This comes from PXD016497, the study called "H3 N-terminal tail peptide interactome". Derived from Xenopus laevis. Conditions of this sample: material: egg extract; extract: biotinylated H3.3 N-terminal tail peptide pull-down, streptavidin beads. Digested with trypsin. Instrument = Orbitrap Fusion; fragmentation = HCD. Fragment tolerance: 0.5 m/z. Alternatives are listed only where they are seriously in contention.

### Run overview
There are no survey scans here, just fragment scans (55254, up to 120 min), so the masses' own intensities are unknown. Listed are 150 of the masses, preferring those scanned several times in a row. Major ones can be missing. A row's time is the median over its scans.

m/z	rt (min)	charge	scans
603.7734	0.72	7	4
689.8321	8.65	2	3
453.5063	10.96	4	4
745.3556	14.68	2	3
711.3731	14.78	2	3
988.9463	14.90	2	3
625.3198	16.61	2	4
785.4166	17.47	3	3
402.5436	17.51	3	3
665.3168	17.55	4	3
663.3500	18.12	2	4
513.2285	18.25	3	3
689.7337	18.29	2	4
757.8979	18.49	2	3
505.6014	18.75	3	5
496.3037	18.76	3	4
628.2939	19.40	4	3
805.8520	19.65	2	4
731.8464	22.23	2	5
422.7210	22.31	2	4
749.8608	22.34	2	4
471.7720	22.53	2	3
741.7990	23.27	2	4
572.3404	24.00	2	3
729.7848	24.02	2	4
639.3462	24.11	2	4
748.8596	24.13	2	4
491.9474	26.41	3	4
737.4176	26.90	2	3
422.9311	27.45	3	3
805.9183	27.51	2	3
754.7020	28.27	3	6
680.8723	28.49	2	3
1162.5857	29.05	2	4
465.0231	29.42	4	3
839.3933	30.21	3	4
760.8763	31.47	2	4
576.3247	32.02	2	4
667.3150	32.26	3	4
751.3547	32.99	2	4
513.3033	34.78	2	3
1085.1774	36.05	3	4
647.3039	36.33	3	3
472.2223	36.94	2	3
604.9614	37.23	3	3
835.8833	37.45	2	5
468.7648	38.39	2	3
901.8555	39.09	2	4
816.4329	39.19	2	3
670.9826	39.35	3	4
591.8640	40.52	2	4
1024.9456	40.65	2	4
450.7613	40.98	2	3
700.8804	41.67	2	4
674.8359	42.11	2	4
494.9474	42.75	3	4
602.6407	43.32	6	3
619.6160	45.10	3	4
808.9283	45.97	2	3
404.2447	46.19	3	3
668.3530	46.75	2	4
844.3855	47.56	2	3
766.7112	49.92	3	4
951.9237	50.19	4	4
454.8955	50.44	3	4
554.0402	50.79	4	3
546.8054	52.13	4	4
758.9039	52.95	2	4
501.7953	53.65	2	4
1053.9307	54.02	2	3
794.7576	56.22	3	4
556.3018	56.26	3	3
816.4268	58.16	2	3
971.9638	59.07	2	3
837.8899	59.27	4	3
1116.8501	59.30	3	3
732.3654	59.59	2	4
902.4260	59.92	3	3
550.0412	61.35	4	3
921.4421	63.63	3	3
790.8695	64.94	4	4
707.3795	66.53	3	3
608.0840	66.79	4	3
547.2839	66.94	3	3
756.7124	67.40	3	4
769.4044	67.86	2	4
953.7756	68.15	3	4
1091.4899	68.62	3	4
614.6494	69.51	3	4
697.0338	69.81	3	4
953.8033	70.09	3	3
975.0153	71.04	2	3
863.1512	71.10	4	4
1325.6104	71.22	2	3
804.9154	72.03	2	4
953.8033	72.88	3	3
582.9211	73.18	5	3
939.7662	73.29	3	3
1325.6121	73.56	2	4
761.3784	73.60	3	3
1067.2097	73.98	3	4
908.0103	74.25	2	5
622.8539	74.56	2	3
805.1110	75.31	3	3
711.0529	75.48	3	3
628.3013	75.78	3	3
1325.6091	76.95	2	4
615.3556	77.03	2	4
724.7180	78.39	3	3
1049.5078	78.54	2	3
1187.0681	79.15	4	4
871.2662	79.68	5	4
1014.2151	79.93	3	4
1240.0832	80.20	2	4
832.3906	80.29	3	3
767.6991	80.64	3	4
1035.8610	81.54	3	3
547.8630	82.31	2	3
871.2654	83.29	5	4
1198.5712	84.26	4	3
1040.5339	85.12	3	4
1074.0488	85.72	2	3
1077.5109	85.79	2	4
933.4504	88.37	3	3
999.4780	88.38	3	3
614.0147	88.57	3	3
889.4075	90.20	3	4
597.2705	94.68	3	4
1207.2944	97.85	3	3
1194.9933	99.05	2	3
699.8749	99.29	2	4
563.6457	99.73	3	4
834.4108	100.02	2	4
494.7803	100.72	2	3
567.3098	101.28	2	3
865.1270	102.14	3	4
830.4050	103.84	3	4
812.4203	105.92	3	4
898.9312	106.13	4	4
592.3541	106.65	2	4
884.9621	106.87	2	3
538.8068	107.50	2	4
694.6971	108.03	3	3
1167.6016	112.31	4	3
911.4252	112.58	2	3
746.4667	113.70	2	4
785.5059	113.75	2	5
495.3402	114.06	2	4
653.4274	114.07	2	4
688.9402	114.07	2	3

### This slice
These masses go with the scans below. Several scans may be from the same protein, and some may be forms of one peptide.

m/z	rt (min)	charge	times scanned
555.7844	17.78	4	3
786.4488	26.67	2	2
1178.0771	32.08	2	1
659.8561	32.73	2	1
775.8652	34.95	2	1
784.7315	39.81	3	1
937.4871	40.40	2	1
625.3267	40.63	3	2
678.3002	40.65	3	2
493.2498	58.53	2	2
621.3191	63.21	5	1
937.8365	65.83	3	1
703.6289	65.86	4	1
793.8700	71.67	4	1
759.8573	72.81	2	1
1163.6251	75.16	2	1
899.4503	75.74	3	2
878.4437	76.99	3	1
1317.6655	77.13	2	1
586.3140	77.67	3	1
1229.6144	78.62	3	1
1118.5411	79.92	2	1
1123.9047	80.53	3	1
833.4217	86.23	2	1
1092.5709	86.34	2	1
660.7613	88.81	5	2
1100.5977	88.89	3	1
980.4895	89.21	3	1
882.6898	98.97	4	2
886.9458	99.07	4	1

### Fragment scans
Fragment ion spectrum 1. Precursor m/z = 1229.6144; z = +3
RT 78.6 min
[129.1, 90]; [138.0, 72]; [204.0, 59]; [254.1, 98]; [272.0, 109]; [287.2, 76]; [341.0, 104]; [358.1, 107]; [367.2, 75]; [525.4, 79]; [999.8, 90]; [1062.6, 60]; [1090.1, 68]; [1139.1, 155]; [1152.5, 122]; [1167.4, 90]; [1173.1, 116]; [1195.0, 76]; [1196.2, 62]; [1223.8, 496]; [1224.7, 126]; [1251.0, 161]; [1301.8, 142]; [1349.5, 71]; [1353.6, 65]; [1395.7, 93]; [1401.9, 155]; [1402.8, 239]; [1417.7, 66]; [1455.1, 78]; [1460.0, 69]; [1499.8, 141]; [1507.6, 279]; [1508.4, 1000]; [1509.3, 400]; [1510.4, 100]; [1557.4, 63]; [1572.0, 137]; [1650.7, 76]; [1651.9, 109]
ID: VATIGTKPDSNTPVYQESYERM(+31.99)EALVTELKER
ID confidence: very low
Source protein: Methylcrotonoyl-CoA carboxylase beta chain, mitochondrial (mccc2.S, A2VD97), if the peptide is right
Fragment assignments: b3-H2O (254.1) | b3 (272.0) | y2-NH3 (287.2) | b4-H2O (367.2) | b6-H2O (525.4) | y30+++ (1173.1) | precursor-H2O+++ (1223.8) | b22++ (1251.0) | y23++ (1402.8) | y24++ (1460.0) | y25-H2O++ (1499.8) | b27++ (1507.6) | y25++ (1508.4) | b28++ (1572.0) | y28++ (1651.9)

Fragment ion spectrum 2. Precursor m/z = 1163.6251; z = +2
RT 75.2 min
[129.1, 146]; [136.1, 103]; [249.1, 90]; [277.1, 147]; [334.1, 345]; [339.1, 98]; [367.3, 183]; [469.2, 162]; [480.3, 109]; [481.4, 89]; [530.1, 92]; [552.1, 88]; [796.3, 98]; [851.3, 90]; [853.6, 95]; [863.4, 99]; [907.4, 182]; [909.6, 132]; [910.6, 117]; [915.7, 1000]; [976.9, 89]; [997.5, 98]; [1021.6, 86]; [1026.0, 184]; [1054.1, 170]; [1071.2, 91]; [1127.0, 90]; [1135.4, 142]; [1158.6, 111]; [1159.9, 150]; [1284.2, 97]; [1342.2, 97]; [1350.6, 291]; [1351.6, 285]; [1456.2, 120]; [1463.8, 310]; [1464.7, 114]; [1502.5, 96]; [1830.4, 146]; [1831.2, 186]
ID: IYGYPVGIIGNNGVLFSESAKK
ID confidence: high
Source protein: a variant or close relative of Methylcrotonoyl-CoA carboxylase beta chain, mitochondrial (mccc2.S, A2VD97)
Fragment assignments: y1-H2O (129.1) | imm. Y (136.1) | a2 (249.1) | b2 (277.1) | b3 (334.1) | a4 (469.2) | y7 (796.3) | b8 (863.4) | y8 (909.6) | y18++ (915.7) | y19++ (997.5) | y20++ (1026.0) | y13 (1350.6) | y13 M+1 (1351.6) | y14 (1463.8) | y14 M+1 (1464.7)

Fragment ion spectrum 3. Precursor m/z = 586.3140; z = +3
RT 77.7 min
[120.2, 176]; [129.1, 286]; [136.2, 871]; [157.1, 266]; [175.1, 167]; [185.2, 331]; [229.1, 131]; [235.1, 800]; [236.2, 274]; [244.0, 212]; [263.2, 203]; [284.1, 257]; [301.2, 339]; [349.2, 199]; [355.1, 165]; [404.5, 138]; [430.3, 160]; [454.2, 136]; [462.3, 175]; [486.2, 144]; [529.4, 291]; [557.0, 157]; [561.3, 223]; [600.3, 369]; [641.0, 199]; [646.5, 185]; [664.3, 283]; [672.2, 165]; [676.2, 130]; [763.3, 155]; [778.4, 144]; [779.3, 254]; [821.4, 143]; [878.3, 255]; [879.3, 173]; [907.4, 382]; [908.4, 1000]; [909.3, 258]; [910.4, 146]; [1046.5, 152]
ID: AIVAIENPADVCVISSR
ID confidence: very high
Source protein: Small ribosomal subunit protein uS2 (rpsa, Q3ZM03)
Fragment assignments: a2 or y1-H2O (157.1) | y1 (175.1) | b2 (185.2) | y2-H2O (244.0) | b3 (284.1) | y3 (349.2) | b4 (355.1) | y4 (462.3) | y5 (561.3) | y6 (664.3) | y7 (763.3) | y10 (1046.5)

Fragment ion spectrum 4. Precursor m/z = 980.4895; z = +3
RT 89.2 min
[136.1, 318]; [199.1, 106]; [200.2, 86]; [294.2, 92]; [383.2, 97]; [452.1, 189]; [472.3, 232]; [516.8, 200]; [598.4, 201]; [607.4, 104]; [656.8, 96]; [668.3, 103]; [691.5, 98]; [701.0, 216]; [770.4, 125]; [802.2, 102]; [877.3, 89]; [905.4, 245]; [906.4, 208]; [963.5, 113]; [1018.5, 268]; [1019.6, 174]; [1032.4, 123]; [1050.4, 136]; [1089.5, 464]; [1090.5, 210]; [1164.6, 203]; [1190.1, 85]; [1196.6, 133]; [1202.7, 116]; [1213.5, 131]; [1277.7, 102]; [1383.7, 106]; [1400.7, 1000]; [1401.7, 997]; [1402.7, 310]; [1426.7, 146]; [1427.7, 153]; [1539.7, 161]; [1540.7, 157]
ID: ADHQPITEASYVNIPTIALCNTDSPLR
ID confidence: low
Lower-ranked matches: ADHQPLTEASYVNIPTIALCNTDSPLR - low; ADHQPLTEASYVNLPTIALCNTDSPLR - very low
Source protein: Small ribosomal subunit protein uS2 (rpsa, Q3ZM03)
Fragment assignments (top candidate): imm. Y (136.1) | y5++ (294.2) | b4 (452.1) | y4 (472.3) | b11++ (607.4) | b12++ (656.8) | y13++ (701.0) | b14++ (770.4) | y7 (802.2) | y8 (905.4) | b9 (963.5) | y9 (1018.5) | y9 M+1 (1019.6) | b10-H2O (1032.4) | b10 (1050.4) | y10 (1089.5) | y10 M+1 (1090.5) | y22++ or b11-NH3 (1196.6) | y11 (1202.7) | b11 (1213.5) | b26++ or y13-NH3 (1383.7) | y13 (1400.7) | y13 M+1 (1401.7) | b13 (1426.7) | b13 M+1 (1427.7) | b14 (1539.7) | b14 M+1 (1540.7)

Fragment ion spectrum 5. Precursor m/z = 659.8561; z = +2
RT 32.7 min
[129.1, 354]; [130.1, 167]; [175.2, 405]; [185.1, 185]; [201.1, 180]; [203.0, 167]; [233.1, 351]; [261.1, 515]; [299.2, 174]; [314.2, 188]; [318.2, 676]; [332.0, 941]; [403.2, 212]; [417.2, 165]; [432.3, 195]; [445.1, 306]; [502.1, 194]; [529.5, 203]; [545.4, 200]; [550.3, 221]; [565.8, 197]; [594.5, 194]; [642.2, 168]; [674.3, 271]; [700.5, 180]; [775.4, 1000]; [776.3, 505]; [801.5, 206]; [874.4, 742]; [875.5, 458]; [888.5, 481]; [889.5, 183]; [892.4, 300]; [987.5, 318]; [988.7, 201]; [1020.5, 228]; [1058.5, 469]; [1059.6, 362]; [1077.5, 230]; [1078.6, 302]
ID: MEALVTELKER
ID confidence: very high
Source protein: Methylcrotonoyl-CoA carboxylase beta chain, mitochondrial (mccc2.S, A2VD97)
Fragment assignments: y1 (175.2) | a2 (233.1) | b2 (261.1) | b3 (332.0) | a4 (417.2) | y3 (432.3) | b4 (445.1) | y4 (545.4) | y10++ (594.5) | y5 (674.3) | y6 (775.4) | y6 M+1 (776.3) | y7 (874.4) | y7 M+1 (875.5) | y8 (987.5) | y8 M+1 (988.7) | y9 (1058.5) | y9 M+1 (1059.6)

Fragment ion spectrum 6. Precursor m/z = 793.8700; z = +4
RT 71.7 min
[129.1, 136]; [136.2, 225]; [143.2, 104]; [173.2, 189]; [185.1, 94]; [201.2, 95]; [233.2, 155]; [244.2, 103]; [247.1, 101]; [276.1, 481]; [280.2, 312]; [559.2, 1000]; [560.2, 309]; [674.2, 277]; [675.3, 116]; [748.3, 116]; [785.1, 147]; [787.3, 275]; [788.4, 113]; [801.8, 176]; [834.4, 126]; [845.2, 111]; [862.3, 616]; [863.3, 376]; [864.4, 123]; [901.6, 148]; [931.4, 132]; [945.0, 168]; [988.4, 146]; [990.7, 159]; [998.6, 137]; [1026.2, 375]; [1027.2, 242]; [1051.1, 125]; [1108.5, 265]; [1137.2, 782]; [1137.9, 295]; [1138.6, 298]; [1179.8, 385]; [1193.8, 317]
ID: RFEEEGNPYYSSARLWDDGIIDPADTR
ID confidence: high
Source protein: Methylcrotonoyl-CoA carboxylase beta chain, mitochondrial (mccc2.S, A2VD97)
Fragment assignments: a1 (129.1) | y2 (276.1) | y5++ (280.2) | y5 (559.2) | y5 M+1 (560.2) | y6 (674.2) | y6 M+1 (675.3) | b6 (748.3) | y7 (787.3) | y7 M+1 (788.4) | b7-NH3 (845.2) | b7 (862.3) | b7 M+1 (863.3) | a8 (931.4) | y18++ (1026.2) | b17++ (1051.1) | b18++ (1108.5) | b19++ (1137.2) | b20++ (1193.8)

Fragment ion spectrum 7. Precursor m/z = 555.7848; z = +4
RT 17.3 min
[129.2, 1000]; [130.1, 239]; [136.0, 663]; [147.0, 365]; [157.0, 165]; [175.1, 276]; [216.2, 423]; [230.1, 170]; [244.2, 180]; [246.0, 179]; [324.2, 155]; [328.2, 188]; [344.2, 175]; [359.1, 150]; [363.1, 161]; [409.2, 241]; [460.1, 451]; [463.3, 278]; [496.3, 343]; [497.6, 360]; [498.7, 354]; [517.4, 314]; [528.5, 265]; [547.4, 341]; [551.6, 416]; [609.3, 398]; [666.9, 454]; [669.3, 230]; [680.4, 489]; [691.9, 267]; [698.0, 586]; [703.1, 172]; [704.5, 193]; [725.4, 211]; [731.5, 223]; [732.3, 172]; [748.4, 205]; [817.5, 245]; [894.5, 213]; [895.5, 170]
ID: KSGVTDHYALDDTHALHLAR
ID confidence: very high
Source protein: Methylcrotonoyl-CoA carboxylase beta chain, mitochondrial (mccc2.S, A2VD97)
Fragment assignments: imm. Y (136.0) | y1 (175.1) | b2 (216.2) | y3 (359.1) | b7++ (363.1) | y7++ (409.2) | y4 (496.3) | y9++ (517.4) | precursor-H2O++++ (551.6) | y5 (609.3) | y12++ (666.9) | y18+++ (669.3) | y6 (680.4) | y19+++ (698.0) | b7 (725.4) | y13++ (748.4) | y7 (817.5)

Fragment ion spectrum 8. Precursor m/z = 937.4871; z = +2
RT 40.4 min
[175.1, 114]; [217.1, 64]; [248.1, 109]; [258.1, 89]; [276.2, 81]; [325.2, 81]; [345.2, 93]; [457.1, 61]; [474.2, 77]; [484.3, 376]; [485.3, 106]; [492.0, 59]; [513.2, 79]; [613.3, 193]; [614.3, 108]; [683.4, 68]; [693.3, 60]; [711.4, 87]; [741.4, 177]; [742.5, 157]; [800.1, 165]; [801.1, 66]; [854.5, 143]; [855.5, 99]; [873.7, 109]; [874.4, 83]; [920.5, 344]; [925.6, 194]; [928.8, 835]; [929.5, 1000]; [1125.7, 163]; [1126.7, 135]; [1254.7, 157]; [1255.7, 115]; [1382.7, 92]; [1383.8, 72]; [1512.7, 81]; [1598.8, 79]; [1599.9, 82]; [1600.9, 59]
ID: QFSEQEEAALKEPIVR
ID confidence: very high
Source protein: Methylcrotonoyl-CoA carboxylase beta chain, mitochondrial (mccc2.S, A2VD97)
Fragment assignments: y1 (175.1) | a2 (248.1) | b2-H2O (258.1) | b2 (276.2) | b3-H2O (345.2) | b4-H2O (474.2) | y4 (484.3) | y4 M+1 (485.3) | b4 (492.0) | y5 (613.3) | y6 (741.4) | y14++ (800.1) | y7 (854.5) | y7 M+1 (855.5) | y15++ (873.7) | y8 (925.6) | precursor-H2O++ (928.8) | y10 (1125.7) | y10 M+1 (1126.7) | y11 (1254.7) | y11 M+1 (1255.7) | y12 (1382.7) | y12 M+1 (1383.8) | y14 (1598.8) | y14 M+1 (1599.9)

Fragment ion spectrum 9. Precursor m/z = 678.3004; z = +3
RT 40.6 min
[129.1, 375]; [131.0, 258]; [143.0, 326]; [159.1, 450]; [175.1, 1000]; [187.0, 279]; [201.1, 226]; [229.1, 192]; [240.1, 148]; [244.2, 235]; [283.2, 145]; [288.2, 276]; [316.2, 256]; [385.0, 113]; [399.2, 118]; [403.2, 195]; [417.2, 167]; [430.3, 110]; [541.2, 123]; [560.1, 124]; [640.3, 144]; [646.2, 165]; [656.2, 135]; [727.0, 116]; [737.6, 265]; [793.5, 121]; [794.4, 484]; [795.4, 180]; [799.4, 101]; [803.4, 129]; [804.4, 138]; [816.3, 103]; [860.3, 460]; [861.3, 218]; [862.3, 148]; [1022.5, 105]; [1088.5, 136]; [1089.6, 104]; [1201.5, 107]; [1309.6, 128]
ID: AATGEEVSAEDLGGADLHC(+31.99)R
ID confidence: high
Source protein: Methylcrotonoyl-CoA carboxylase beta chain, mitochondrial (mccc2.S, A2VD97)
Fragment assignments: b2 (143.0) | y1 (175.1) | b3 (244.2) | b4-H2O (283.2) | b5 or y12+++ (430.3) | b6-H2O (541.2) | y4 (560.1) | b7-H2O (640.3) | b16++ or y14++ (737.6) | y7 (803.4) | b9 (816.3) | y8 (860.3) | y8 M+1 (861.3) | y10 (1088.5) | y10 M+1 (1089.6)

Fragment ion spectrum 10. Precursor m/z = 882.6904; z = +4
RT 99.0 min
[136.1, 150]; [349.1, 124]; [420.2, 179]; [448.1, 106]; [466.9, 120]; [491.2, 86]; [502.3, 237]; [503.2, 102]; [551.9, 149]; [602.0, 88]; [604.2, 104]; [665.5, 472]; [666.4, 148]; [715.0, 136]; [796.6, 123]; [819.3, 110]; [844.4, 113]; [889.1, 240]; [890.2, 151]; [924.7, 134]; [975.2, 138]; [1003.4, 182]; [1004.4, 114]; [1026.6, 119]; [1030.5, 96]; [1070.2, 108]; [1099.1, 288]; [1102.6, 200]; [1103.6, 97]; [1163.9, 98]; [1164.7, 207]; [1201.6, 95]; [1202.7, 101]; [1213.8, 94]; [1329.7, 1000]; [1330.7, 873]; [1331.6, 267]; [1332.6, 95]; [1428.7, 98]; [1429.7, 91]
ID: MSSQGISQIAVVMGSCTAGGAYVPAMADESIIVRK
ID confidence: very high
Source protein: Methylcrotonoyl-CoA carboxylase beta chain, mitochondrial (mccc2.S, A2VD97)
Fragment assignments: imm. Y (136.1) | b5 (491.2) | b10++ (502.3) | b11++ (551.9) | b6 (604.2) | y12++ (665.5) | y13++ (715.0) | y14++ (796.6) | b8 (819.3) | y7 (844.4) | y17++ (889.1) | y18++ or b20-H2O++ (924.7) | y19++ (975.2) | b10 (1003.4) | b10 M+1 (1004.4) | y20++ (1026.6) | y9 (1030.5) | y21++ (1070.2) | b11 (1102.6) | b11 M+1 (1103.6) | y23++ (1163.9) | b12 (1201.6) | y24++ (1213.8) | y12 (1329.7) | y12 M+1 (1330.7) | y13 (1428.7) | y13 M+1 (1429.7)

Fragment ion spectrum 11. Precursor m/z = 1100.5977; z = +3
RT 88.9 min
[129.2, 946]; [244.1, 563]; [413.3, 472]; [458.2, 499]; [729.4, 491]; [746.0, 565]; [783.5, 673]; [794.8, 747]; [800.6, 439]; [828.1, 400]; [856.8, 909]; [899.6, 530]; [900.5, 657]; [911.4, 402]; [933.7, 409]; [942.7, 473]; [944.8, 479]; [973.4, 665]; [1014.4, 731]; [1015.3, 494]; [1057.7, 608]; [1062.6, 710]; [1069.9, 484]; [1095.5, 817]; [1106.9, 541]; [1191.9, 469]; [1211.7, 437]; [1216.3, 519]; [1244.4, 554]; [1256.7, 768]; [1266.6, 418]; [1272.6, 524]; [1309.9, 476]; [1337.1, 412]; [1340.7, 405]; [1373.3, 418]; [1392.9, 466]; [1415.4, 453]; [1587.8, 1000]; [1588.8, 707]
ID: KTLDVTVEKPEDPLFPADELYGIVGANLKK
ID confidence: high
Source protein: Methylcrotonoyl-CoA carboxylase beta chain, mitochondrial (mccc2.S, A2VD97)
Fragment assignments: b4 (458.2) | y7 (729.4) | y14++ (746.0) | b14++ (783.5) | y15++ (794.8) | b15++ (856.8) | y9 (899.6) | b26+++ (933.7) | y18++ (973.4) | b9 (1014.4) | b9 M+1 (1015.3) | y10 (1062.6) | y20++ (1095.5) | y23++ (1272.6) | y15 (1587.8) | y15 M+1 (1588.8)

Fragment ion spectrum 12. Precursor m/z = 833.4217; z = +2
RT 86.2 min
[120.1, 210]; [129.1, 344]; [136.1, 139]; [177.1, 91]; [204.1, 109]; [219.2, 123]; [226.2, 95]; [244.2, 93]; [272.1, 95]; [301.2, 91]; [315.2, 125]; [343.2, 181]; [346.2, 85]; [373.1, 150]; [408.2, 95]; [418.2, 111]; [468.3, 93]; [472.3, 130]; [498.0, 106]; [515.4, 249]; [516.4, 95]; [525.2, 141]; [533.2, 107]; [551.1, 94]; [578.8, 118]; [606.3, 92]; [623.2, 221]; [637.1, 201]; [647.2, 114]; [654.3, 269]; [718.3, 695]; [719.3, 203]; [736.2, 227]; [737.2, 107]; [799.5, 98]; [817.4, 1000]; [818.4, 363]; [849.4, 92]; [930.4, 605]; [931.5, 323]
ID: VSGVEC(+47.98)LIVANDATVK
ID confidence: high
Source protein: Methylcrotonoyl-CoA carboxylase beta chain, mitochondrial (mccc2.S, A2VD97)
Fragment assignments: y1-H2O (129.1) | b3 (244.2) | a4 (315.2) | b4 (343.2) | y4 (418.2) | b5 (472.3) | y5 (533.2) | b6 (623.2) | y6 (647.2) | y7 (718.3) | y7 M+1 (719.3) | b7 (736.2) | b7 M+1 (737.2) | y8 (817.4) | y8 M+1 (818.4) | b8 (849.4) | y9 (930.4) | y9 M+1 (931.5)

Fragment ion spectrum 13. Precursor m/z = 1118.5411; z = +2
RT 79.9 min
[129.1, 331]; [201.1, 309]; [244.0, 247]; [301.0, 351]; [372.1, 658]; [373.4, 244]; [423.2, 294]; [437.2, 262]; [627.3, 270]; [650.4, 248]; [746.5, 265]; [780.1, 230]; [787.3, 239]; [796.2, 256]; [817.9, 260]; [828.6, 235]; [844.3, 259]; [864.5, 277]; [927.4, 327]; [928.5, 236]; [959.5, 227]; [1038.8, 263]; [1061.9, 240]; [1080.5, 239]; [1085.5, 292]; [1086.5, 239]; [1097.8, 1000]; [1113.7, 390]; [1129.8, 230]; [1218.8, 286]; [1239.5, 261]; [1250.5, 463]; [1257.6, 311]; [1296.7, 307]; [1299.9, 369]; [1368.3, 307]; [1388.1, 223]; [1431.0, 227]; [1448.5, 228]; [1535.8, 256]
ID: no peptide assigned

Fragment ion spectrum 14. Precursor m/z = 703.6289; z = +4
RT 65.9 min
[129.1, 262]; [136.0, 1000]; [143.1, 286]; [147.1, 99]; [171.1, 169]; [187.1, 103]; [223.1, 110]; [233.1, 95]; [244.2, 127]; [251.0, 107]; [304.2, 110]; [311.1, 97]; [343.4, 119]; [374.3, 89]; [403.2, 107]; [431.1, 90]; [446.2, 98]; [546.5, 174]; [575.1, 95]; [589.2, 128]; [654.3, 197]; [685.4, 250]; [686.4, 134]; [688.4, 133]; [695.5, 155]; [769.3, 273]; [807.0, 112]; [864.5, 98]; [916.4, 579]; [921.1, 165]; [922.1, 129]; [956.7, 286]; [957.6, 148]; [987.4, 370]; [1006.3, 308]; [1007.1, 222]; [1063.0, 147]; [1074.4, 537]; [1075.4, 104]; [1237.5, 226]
ID: VSGVECLIVANDATVKGGSYYPITVKK
ID confidence: high
Source protein: Methylcrotonoyl-CoA carboxylase beta chain, mitochondrial (mccc2.S, A2VD97)
Fragment assignments: imm. Y (136.0) | y1 (147.1) | b2 (187.1) | b3 (244.2) | b4 or y6++ (343.4) | y3 (374.3) | y6 (685.4) | y6 M+1 (686.4) | b7 (688.4) | y17++ (921.1) | y18++ (956.7) | y19++ (1006.3) | y20++ (1063.0)

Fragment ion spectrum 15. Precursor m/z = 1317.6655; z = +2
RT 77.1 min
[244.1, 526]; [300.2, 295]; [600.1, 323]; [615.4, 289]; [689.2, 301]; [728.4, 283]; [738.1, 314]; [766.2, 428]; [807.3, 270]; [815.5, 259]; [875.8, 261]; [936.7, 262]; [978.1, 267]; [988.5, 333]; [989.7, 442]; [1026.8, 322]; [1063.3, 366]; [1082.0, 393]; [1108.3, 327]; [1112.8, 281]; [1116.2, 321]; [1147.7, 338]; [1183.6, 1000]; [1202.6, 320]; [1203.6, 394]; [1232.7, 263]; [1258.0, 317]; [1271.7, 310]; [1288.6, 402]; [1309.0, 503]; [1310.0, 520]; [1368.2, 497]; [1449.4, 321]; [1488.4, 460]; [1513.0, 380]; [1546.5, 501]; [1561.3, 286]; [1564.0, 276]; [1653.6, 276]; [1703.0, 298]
ID: TGQDTEKDLGATAIATEEITAQLEK as its M+1 isotope
ID confidence: low
Source protein: Methionine aminopeptidase 2 (METAP2, A0A974DBE3), if the peptide is right
Fragment assignments: b6-NH3 (615.4) | y6 (689.2) | b9 (988.5) | y11 (1232.7) | b13 (1288.6) | precursor-NH3++ (1309.0) | b17 (1703.0)

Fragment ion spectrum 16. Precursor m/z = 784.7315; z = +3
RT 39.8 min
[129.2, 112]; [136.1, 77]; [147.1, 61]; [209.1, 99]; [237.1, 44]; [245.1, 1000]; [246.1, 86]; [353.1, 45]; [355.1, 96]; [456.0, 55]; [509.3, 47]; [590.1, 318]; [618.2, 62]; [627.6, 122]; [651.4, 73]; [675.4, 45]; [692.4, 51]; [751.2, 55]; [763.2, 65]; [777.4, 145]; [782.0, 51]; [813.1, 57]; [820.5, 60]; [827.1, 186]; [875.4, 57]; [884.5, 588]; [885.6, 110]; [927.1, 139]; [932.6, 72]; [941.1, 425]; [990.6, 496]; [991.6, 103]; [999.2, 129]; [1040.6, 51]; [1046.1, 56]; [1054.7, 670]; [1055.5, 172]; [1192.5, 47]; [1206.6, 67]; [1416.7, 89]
ID: YGVNRTEKEEPIHVDIVQPE
ID confidence: very high
Source protein: Protein farnesyltransferase/geranylgeranyltransferase type-1 subunit alpha (fnta.S, A9ULW7)
Fragment assignments: y2 (245.1) | y3-H2O (355.1) | b5 or b15+++ (590.1) | b16+++ (627.6) | b13++ (777.4) | b7 (820.5) | b14++ (827.1) | b15-H2O++ (875.4) | b15++ (884.5) | b16++ (941.1) | b17++ (990.6) | b18++ (1054.7) | b10 (1206.6) | b12 (1416.7)

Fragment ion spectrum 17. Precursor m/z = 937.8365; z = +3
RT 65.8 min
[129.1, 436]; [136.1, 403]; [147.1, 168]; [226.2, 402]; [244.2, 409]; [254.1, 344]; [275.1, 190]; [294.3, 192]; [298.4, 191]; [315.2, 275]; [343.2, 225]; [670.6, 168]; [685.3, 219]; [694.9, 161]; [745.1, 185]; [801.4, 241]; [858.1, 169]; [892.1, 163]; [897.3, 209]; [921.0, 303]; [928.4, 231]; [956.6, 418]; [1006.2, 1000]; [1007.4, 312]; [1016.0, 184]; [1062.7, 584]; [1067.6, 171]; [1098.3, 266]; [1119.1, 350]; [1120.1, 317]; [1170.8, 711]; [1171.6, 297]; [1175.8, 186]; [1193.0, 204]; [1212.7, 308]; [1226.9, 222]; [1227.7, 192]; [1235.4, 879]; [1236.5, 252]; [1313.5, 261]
The same neutral mass as scan 14, at another charge and at about the same time. The peaks in common include scan 14's b3, y1, y17++, y18++, y19++ and y20++.
ID: VSGVECLIVANDATVKGGSYYPITVKK
ID confidence: very high
Source protein: Methylcrotonoyl-CoA carboxylase beta chain, mitochondrial (mccc2.S, A2VD97)
Fragment assignments: y1-H2O (129.1) | imm. Y (136.1) | y1 (147.1) | b3-H2O (226.2) | b3 (244.2) | y2 (275.1) | a4 (315.2) | b4 (343.2) | b8 (801.4) | b19-H2O++ (892.1) | y17++ (921.0) | y18++ (956.6) | y19++ (1006.2) | y20++ (1062.7) | b11-H2O (1067.6) | y21++ (1119.1) | y22++ (1170.8) | y11 (1212.7) | y23++ (1235.4) | y25++ (1313.5)

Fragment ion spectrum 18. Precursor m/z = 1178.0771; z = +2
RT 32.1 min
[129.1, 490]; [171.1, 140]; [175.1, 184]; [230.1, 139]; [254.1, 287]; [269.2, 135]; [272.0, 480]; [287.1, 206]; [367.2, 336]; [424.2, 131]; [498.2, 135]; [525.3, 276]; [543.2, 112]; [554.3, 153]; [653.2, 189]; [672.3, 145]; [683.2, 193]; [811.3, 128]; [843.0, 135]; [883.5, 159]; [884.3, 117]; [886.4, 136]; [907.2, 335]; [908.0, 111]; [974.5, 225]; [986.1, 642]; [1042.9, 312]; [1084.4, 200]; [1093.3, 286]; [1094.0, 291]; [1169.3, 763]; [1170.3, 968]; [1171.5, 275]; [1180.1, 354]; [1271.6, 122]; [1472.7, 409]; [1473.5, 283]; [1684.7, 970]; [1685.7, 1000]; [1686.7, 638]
ID: VATIGTKPDSNTPVYQESYER
ID confidence: very high
Source protein: Methylcrotonoyl-CoA carboxylase beta chain, mitochondrial (mccc2.S, A2VD97)
Fragment assignments: b2 (171.1) | y1 (175.1) | b3-H2O (254.1) | b3 (272.0) | y2-NH3 (287.1) | b4-H2O (367.2) | b5-H2O (424.2) | b6-H2O (525.3) | b6 (543.2) | y4 (554.3) | b7-H2O (653.2) | y5 (683.2) | y6 (811.3) | y14++ (843.0) | b9 (883.5) | y15++ (907.2) | y7 (974.5) | y17++ (986.1) | y18++ (1042.9) | b11 (1084.4) | y19++ (1093.3) | precursor-H2O++ (1169.3) | y9 (1170.3) | y9 M+1 (1171.5) | y10 (1271.6) | y12 (1472.7) | y12 M+1 (1473.5) | y14 (1684.7) | y14 M+1 (1685.7)

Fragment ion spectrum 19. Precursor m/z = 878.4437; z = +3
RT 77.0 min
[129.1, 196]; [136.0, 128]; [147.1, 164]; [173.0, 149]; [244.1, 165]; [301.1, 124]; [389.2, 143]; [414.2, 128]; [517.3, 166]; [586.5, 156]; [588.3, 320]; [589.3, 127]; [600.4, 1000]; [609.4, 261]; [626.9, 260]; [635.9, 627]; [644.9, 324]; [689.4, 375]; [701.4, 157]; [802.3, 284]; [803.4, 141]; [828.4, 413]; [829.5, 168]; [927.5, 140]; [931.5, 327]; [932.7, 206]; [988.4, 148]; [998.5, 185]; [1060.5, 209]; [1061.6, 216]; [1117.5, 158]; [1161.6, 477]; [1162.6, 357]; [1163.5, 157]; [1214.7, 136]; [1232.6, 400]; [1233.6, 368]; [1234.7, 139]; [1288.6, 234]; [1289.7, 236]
ID: TGQDTEKDLGATAIATEEITAQLEK
ID confidence: very high
Source protein: Methionine aminopeptidase 2 (METAP2, A0A974DBE3)
Fragment assignments: y1-H2O (129.1) | y1 (147.1) | y3 (389.2) | y4 (517.3) | y5 (588.3) | y5 M+1 (589.3) | b12-H2O++ (600.4) | b12++ (609.4) | b13-H2O++ (635.9) | b13++ (644.9) | y6 (689.4) | b14++ (701.4) | y7 (802.3) | y7 M+1 (803.4) | y8 (931.5) | y8 M+1 (932.7) | b9 (988.4) | y9 (1060.5) | y10 (1161.6) | y10 M+1 (1162.6) | y11 (1232.6) | y11 M+1 (1233.6) | b13 (1288.6) | b13 M+1 (1289.7)

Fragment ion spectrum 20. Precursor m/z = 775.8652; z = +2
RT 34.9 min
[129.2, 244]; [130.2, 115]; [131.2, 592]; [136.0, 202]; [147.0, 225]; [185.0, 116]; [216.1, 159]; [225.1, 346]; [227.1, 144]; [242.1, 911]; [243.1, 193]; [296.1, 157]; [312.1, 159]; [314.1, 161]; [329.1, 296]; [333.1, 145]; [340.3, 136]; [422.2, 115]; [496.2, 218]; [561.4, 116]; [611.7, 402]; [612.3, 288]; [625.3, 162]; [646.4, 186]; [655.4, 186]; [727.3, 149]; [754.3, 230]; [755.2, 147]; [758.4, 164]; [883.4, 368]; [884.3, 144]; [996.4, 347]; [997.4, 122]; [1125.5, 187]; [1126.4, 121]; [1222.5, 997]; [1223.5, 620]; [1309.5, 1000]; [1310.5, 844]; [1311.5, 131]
ID: LQSPELEEEYGEK
ID confidence: very high
Source protein: Methionine aminopeptidase 2 (METAP2, A0A974DBE3)
Fragment assignments: imm. Y (136.0) | y1 (147.0) | b2-NH3 (225.1) | b2 (242.1) | b3-NH3 (312.1) | b3 (329.1) | y3 (333.1) | y4 (496.2) | y10++ (611.7) | y5 (625.3) | y11-H2O++ (646.4) | y11++ (655.4) | y6 (754.3) | y7 (883.4) | y7 M+1 (884.3) | y8 (996.4) | y8 M+1 (997.4) | y9 (1125.5) | y9 M+1 (1126.4) | y10 (1222.5) | y10 M+1 (1223.5) | y11 (1309.5) | y11 M+1 (1310.5)

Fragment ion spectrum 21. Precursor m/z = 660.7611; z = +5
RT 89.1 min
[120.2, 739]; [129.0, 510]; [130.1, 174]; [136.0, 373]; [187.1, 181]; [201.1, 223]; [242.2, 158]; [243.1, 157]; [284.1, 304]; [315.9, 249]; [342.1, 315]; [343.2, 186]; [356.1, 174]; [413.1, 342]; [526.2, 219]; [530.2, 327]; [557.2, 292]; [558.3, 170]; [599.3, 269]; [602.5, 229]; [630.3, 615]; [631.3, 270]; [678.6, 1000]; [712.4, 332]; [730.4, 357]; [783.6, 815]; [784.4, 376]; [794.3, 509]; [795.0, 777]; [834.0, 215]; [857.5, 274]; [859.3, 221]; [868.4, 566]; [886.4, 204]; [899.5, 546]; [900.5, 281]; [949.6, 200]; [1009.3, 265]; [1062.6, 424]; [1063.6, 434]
The same neutral mass as scan 11, in a different charge state and at about the same time. Shared peaks include that scan's b14++, y9, y10 and y15++.
ID: KTLDVTVEKPEDPLFPADELYGIVGANLKK
ID confidence: high
Source protein: Methylcrotonoyl-CoA carboxylase beta chain, mitochondrial (mccc2.S, A2VD97)
Fragment assignments: imm. F (120.2) | y1-H2O (129.0) | imm. Y (136.0) | y6++ (315.9) | y15+++ (530.2) | b5 (557.2) | y6 (630.3) | y6 M+1 (631.3) | b12++ (678.6) | y20+++ (730.4) | b14++ (783.6) | y15++ (794.3) | y16++ or b8-H2O (868.4) | b8 (886.4) | y9 (899.5) | y9 M+1 (900.5) | b28+++ (1009.3) | y10 (1062.6)

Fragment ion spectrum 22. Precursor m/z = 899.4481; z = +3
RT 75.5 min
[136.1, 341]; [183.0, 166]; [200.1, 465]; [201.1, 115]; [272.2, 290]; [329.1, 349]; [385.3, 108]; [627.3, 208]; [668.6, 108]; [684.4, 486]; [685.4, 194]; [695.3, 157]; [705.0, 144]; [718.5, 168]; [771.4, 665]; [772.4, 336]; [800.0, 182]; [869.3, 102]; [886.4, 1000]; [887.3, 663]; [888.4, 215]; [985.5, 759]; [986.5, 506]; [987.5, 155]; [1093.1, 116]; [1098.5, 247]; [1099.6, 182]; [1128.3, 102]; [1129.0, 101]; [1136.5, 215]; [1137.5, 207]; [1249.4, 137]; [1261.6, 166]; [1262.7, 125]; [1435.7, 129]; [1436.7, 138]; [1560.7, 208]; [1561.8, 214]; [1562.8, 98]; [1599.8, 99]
ID: AQEIAMQNHLPCVYLVDSGGANLPR
ID confidence: very high
Source protein: Methylcrotonoyl-CoA carboxylase beta chain, mitochondrial (mccc2.S, A2VD97)
Fragment assignments: imm. Y (136.1) | b2-NH3 (183.0) | b2 (200.1) | y2 (272.2) | b3 (329.1) | y3 (385.3) | y6 (627.3) | b12++ (668.6) | y7 (684.4) | y7 M+1 (685.4) | b13++ (718.5) | y8 (771.4) | b14++ (800.0) | b8-NH3 or y9-NH3 (869.3) | y9 or b8 (886.4) | y10 (985.5) | y10 M+1 (986.5) | y11 (1098.5) | y21++ (1128.3) | b10 (1136.5) | y23++ (1249.4) | y12 (1261.6) | y12 M+1 (1262.7) | b13 (1435.7) | b13 M+1 (1436.7) | y15 (1560.7) | y15 M+1 (1561.8)

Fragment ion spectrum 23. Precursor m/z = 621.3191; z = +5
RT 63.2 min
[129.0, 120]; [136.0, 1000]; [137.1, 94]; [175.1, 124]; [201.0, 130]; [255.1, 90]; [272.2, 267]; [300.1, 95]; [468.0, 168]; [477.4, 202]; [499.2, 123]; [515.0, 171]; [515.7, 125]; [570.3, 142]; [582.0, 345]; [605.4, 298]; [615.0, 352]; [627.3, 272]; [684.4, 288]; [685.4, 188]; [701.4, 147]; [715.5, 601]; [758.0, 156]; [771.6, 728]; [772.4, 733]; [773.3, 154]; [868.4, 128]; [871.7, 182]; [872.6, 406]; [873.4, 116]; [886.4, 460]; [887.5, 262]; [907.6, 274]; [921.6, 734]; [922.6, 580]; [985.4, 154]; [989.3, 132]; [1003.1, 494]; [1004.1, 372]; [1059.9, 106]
Relative to scan 22, the neutral mass is about 406.24 Da heavier. The peaks in common include that scan's y2, y6, y7 and y10. Shifted by that mass, divided by the ion's charge: scan 22's b12++ to 871.7 (b15++ here), b13++ to 921.6 (b16++ here), b14++ to 1003.1 (b17++ here).
ID: HLRAQEIAMQNHLPCVYLVDSGGANLPR
ID confidence: very high
Source protein: Methylcrotonoyl-CoA carboxylase beta chain, mitochondrial (mccc2.S, A2VD97)
Fragment assignments: imm. Y (136.0) | y1 (175.1) | y2-NH3 (255.1) | y2 (272.2) | y4 (499.2) | y5 (570.3) | b15+++ (582.0) | b16+++ (615.0) | y6 (627.3) | y7 (684.4) | b12++ (715.5) | y9-H2O (868.4) | b15++ (871.7) | y9 (886.4) | y9 M+1 (887.5) | b16++ (921.6) | y10 (985.4) | y27+++ (989.3) | b17++ (1003.1) | b18++ (1059.9)

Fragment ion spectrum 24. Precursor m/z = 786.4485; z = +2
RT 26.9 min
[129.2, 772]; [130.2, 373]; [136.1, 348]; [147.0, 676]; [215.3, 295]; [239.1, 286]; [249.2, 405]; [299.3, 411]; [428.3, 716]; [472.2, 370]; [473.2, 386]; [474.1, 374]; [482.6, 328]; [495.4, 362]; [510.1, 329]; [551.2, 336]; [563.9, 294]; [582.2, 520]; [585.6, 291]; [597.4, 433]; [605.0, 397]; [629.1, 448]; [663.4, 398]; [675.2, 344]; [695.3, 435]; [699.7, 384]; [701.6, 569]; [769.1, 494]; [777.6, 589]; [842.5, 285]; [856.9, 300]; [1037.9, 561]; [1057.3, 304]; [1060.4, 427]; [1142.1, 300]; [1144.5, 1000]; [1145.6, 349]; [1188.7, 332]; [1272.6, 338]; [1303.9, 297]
ID: AVVNKDVFRDPALK
ID confidence: very high
Source protein: 60S ribosomal protein L27 (rpl27.L, A0A1L8ETY8)
Fragment assignments: y1 (147.0) | y4 (428.3) | y8++ (473.2) | b10-H2O++ (563.9) | y10-H2O++ (585.6) | y12++ (701.6) | precursor-H2O++ (777.6) | y9 (1060.4) | b10 (1144.5) | b10 M+1 (1145.6) | y10 (1188.7)

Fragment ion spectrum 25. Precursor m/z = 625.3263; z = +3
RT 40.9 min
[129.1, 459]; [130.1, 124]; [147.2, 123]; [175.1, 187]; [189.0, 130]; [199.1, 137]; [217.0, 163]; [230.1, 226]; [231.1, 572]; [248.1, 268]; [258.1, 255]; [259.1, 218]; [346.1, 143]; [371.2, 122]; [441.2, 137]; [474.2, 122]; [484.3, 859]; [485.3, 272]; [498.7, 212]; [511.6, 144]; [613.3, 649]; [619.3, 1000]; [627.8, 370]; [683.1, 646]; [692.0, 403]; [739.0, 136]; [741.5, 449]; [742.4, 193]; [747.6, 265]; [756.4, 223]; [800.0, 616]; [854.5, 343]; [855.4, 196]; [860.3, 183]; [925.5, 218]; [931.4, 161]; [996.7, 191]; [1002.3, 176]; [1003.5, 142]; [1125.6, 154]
The same neutral mass as scan 8, in a different charge state and at about the same time. The peaks in common include scan 8's y1, y4, y5, y6, y7, y8, y10 and y14++.
ID: QFSEQEEAALKEPIVR
ID confidence: very high
Source protein: Methylcrotonoyl-CoA carboxylase beta chain, mitochondrial (mccc2.S, A2VD97)
Fragment assignments: y1 (175.1) | a2 (248.1) | b2-H2O (258.1) | b3-NH3 (346.1) | y6++ (371.2) | b4-H2O (474.2) | y4 (484.3) | y4 M+1 (485.3) | y9++ or y13-H2O+++ (498.7) | y5 (613.3) | precursor-H2O+++ (619.3) | y11++ (627.8) | y12++ (692.0) | y6 (741.5) | y6 M+1 (742.4) | y13-H2O++ (747.6) | y13++ (756.4) | y14++ (800.0) | y7 (854.5) | y7 M+1 (855.4) | b7-H2O (860.3) | y8 (925.5) | b8-H2O (931.4) | y9 (996.7) | b9-H2O (1002.3) | b9-H2O M+1 (1003.5) | y10 (1125.6)

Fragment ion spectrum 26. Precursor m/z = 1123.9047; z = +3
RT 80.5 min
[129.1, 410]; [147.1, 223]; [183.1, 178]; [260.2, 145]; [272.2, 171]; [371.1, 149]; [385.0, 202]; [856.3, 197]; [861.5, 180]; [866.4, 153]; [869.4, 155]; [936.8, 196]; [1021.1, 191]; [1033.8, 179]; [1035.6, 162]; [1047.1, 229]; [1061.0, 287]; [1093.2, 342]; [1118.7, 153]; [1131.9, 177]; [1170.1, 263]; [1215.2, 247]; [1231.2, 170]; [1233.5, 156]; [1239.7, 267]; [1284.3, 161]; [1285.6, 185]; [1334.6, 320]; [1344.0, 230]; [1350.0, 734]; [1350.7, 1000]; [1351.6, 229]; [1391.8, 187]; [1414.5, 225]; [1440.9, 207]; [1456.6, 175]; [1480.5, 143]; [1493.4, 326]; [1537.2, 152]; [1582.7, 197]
Against scan 18, the neutral mass is about 1014.55 Da heavier. Shared peaks include that scan's b3. Shifted by that mass, divided by the ion's charge: that scan's y14++ to 1350.0 (y23++ here), y15++ to 1414.5 (y24++ here), y17++ to 1493.4 (y26++ here).
ID: VATIGTKPDSNTPVYQESYERMEALVTELK
ID confidence: high
Source protein: Methylcrotonoyl-CoA carboxylase beta chain, mitochondrial (mccc2.S, A2VD97)
Fragment assignments: y1-H2O (129.1) | y1 (147.1) | y2 (260.2) | b3 (272.2) | b8++ (385.0) | b9-NH3 or b23+++ (866.4) | y27+++ or y9 (1033.8) | y17-H2O++ (1035.6) | y18++ (1093.2) | b24++ (1334.6) | y23++ (1350.0) | y24++ (1414.5) | b26++ (1440.9) | y26++ (1493.4)

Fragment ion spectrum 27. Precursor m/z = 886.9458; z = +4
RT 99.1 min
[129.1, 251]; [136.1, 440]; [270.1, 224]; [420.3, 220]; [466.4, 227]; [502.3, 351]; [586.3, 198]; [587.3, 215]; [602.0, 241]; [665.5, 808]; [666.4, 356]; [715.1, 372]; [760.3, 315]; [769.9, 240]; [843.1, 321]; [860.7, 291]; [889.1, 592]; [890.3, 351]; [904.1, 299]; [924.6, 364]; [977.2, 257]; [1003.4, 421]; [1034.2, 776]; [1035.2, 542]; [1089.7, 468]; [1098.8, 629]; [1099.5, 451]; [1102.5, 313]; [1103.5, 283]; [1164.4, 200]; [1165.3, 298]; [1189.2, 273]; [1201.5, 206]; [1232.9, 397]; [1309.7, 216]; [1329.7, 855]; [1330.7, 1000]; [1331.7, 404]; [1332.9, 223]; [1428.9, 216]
ID: MSSQGISQIAVVM(+15.99)GSCTAGGAYVPAMADESIIVRK as its M+1 isotope
ID confidence: high
Source protein: Methylcrotonoyl-CoA carboxylase beta chain, mitochondrial (mccc2.S, A2VD97)
Fragment assignments: y1-H2O (129.1) | imm. Y (136.1) | b10++ (502.3) | b6-H2O (586.3) | b6-NH3 or y17-H2O+++ (587.3) | y12++ (665.5) | y13++ or y6 (715.1) | y16++ (860.7) | y17++ (889.1) | b19-H2O++ (904.1) | y18++ (924.6) | b21++ (977.2) | b10 (1003.4) | y22++ (1098.8) | b11 (1102.5) | b12 (1201.5) | y11 (1232.9) | y12 (1329.7) | b13-H2O (1330.7) | b13-H2O M+1 (1331.7) | y13 (1428.9)

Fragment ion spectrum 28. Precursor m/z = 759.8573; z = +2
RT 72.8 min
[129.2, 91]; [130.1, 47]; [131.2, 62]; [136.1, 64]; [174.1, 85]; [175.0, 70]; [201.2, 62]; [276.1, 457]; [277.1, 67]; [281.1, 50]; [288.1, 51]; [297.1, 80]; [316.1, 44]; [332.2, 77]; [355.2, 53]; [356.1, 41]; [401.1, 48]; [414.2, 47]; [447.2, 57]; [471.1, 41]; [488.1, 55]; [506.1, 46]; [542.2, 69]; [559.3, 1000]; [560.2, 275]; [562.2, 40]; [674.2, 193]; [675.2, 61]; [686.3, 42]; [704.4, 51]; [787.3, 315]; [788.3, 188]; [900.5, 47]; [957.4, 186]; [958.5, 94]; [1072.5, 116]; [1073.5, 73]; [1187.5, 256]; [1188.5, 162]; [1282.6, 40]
Compared with scan 6, this peptide measures about 1653.75 Da lighter. The peaks in common include that scan's y2, y5, y6 and y7.
ID: LW(+31.99)DDGIIDPADTR
ID confidence: high
Source protein: Methylcrotonoyl-CoA carboxylase beta chain, mitochondrial (mccc2.S, A2VD97)
Fragment assignments: y1 (175.0) | y2 (276.1) | b2 (332.2) | b3 (447.2) | y5-NH3 (542.2) | y5 (559.3) | y5 M+1 (560.2) | b4 (562.2) | y6 (674.2) | y6 M+1 (675.2) | a6 (704.4) | y7 (787.3) | y7 M+1 (788.3) | y8 (900.5) | y9 (957.4) | y9 M+1 (958.5) | y10 (1072.5) | y10 M+1 (1073.5) | y11 (1187.5) | y11 M+1 (1188.5)

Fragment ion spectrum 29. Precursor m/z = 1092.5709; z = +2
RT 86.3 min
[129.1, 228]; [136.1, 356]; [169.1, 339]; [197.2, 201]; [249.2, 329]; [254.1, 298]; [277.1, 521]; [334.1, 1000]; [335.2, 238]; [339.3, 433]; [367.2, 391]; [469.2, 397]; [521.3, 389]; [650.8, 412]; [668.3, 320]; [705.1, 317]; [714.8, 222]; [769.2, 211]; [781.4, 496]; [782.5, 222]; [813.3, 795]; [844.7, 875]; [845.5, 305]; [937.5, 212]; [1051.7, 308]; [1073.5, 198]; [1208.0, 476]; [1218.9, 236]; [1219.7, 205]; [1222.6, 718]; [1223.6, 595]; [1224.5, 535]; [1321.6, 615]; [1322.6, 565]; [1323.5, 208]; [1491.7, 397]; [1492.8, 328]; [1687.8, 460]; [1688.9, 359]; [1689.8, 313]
ID: IYGYPVGIVGNNGVLFSESAK
ID confidence: very high
Source protein: Methylcrotonoyl-CoA carboxylase beta chain, mitochondrial (mccc2.S, A2VD97)
Fragment assignments: y1-H2O (129.1) | imm. Y (136.1) | a2 (249.2) | b2 (277.1) | b3 (334.1) | a4 (469.2) | y5 (521.3) | y6 (668.3) | y7 (781.4) | y7 M+1 (782.5) | y17++ (844.7) | y9 (937.5) | y12 (1222.6) | y12 M+1 (1223.6) | y13 (1321.6) | y13 M+1 (1322.6) | y15 (1491.7) | y15 M+1 (1492.8) | y17 (1687.8) | y17 M+1 (1688.9)

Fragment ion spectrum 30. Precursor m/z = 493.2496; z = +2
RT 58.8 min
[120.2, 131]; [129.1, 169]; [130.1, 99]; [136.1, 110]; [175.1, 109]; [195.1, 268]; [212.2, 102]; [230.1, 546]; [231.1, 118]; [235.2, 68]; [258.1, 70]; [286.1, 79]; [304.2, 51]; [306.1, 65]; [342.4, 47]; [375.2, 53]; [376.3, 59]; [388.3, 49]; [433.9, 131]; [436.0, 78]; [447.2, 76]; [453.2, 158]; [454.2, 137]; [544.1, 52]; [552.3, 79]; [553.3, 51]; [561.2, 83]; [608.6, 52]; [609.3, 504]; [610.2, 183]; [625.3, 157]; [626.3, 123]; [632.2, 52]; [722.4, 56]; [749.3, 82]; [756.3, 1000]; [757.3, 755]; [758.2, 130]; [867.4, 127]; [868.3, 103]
ID: TQFGVFRM
ID confidence: very high
Source protein: Methylcrotonoyl-CoA carboxylase beta chain, mitochondrial (mccc2.S, A2VD97)
Fragment assignments: imm. F (120.2) | b2-H2O (212.2) | b2 (230.1) | y2 (306.1) | y3 (453.2) | y4 (552.3) | y5 (609.3) | y5 M+1 (610.2) | y6 (756.3) | y7-NH3 (867.4)

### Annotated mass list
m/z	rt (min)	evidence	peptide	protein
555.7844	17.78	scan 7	KSGVTDHYALDDTHALHLAR	mccc2.S
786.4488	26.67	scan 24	AVVNKDVFRDPALK	rpl27.L
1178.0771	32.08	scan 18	VATIGTKPDSNTPVYQESYER	mccc2.S
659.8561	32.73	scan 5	MEALVTELKER	mccc2.S
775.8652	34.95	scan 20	LQSPELEEEYGEK	METAP2
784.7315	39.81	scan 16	YGVNRTEKEEPIHVDIVQPE	fnta.S
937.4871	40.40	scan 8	QFSEQEEAALKEPIVR	mccc2.S
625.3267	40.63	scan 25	QFSEQEEAALKEPIVR	mccc2.S
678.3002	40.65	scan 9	AATGEEVSAEDLGGADLHC(+31.99)R	mccc2.S
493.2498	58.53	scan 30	TQFGVFRM	mccc2.S
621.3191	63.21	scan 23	HLRAQEIAMQNHLPCVYLVDSGGANLPR	mccc2.S
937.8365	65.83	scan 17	VSGVECLIVANDATVKGGSYYPITVKK	mccc2.S
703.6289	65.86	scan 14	VSGVECLIVANDATVKGGSYYPITVKK	mccc2.S
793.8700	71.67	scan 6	RFEEEGNPYYSSARLWDDGIIDPADTR	mccc2.S
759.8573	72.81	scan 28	LW(+31.99)DDGIIDPADTR	mccc2.S
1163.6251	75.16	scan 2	IYGYPVGIIGNNGVLFSESAKK	a variant or close relative of mccc2.S
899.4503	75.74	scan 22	AQEIAMQNHLPCVYLVDSGGANLPR	mccc2.S
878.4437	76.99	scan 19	TGQDTEKDLGATAIATEEITAQLEK	METAP2
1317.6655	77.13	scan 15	TGQDTEKDLGATAIATEEITAQLEK as its M+1 isotope (uncertain)	METAP2, if the peptide is right
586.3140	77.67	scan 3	AIVAIENPADVCVISSR	rpsa
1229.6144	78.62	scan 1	VATIGTKPDSNTPVYQESYERM(+31.99)EALVTELKER (only a guess)	mccc2.S, if the peptide is right
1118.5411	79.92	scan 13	not assigned	-
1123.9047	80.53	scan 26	VATIGTKPDSNTPVYQESYERMEALVTELK	mccc2.S
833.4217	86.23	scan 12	VSGVEC(+47.98)LIVANDATVK	mccc2.S
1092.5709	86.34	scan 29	IYGYPVGIVGNNGVLFSESAK	mccc2.S
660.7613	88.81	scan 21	KTLDVTVEKPEDPLFPADELYGIVGANLKK	mccc2.S
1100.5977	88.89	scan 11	KTLDVTVEKPEDPLFPADELYGIVGANLKK	mccc2.S
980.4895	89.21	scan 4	ADHQPITEASYVNIPTIALCNTDSPLR (I or L uncertain)	rpsa
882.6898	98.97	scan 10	MSSQGISQIAVVMGSCTAGGAYVPAMADESIIVRK	mccc2.S
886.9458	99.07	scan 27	MSSQGISQIAVVM(+15.99)GSCTAGGAYVPAMADESIIVRK as its M+1 isotope	mccc2.S

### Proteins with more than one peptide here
- Scans 2, 5, 6, 7, 8, 9, 10, 11, 12, 14, 17, 18, 21, 22, 23, 25, 26, 27, 28, 29 and 30: 17 peptides of Methylcrotonoyl-CoA carboxylase beta chain, mitochondrial (mccc2.S, A2VD97) or of its close relatives. Scan 1 may belong here too.
- Scans 3 and 4: 2 peptides of Small ribosomal subunit protein uS2 (rpsa, Q3ZM03). These scans cover residues 64-80 and 129-155 of its 306 residues.
- Scans 19 and 20: 2 peptides of Methionine aminopeptidase 2 (METAP2, A0A974DBE3). These scans cover residues 8-20 and 54-78 of its 483 residues. Scan 15 may belong here too.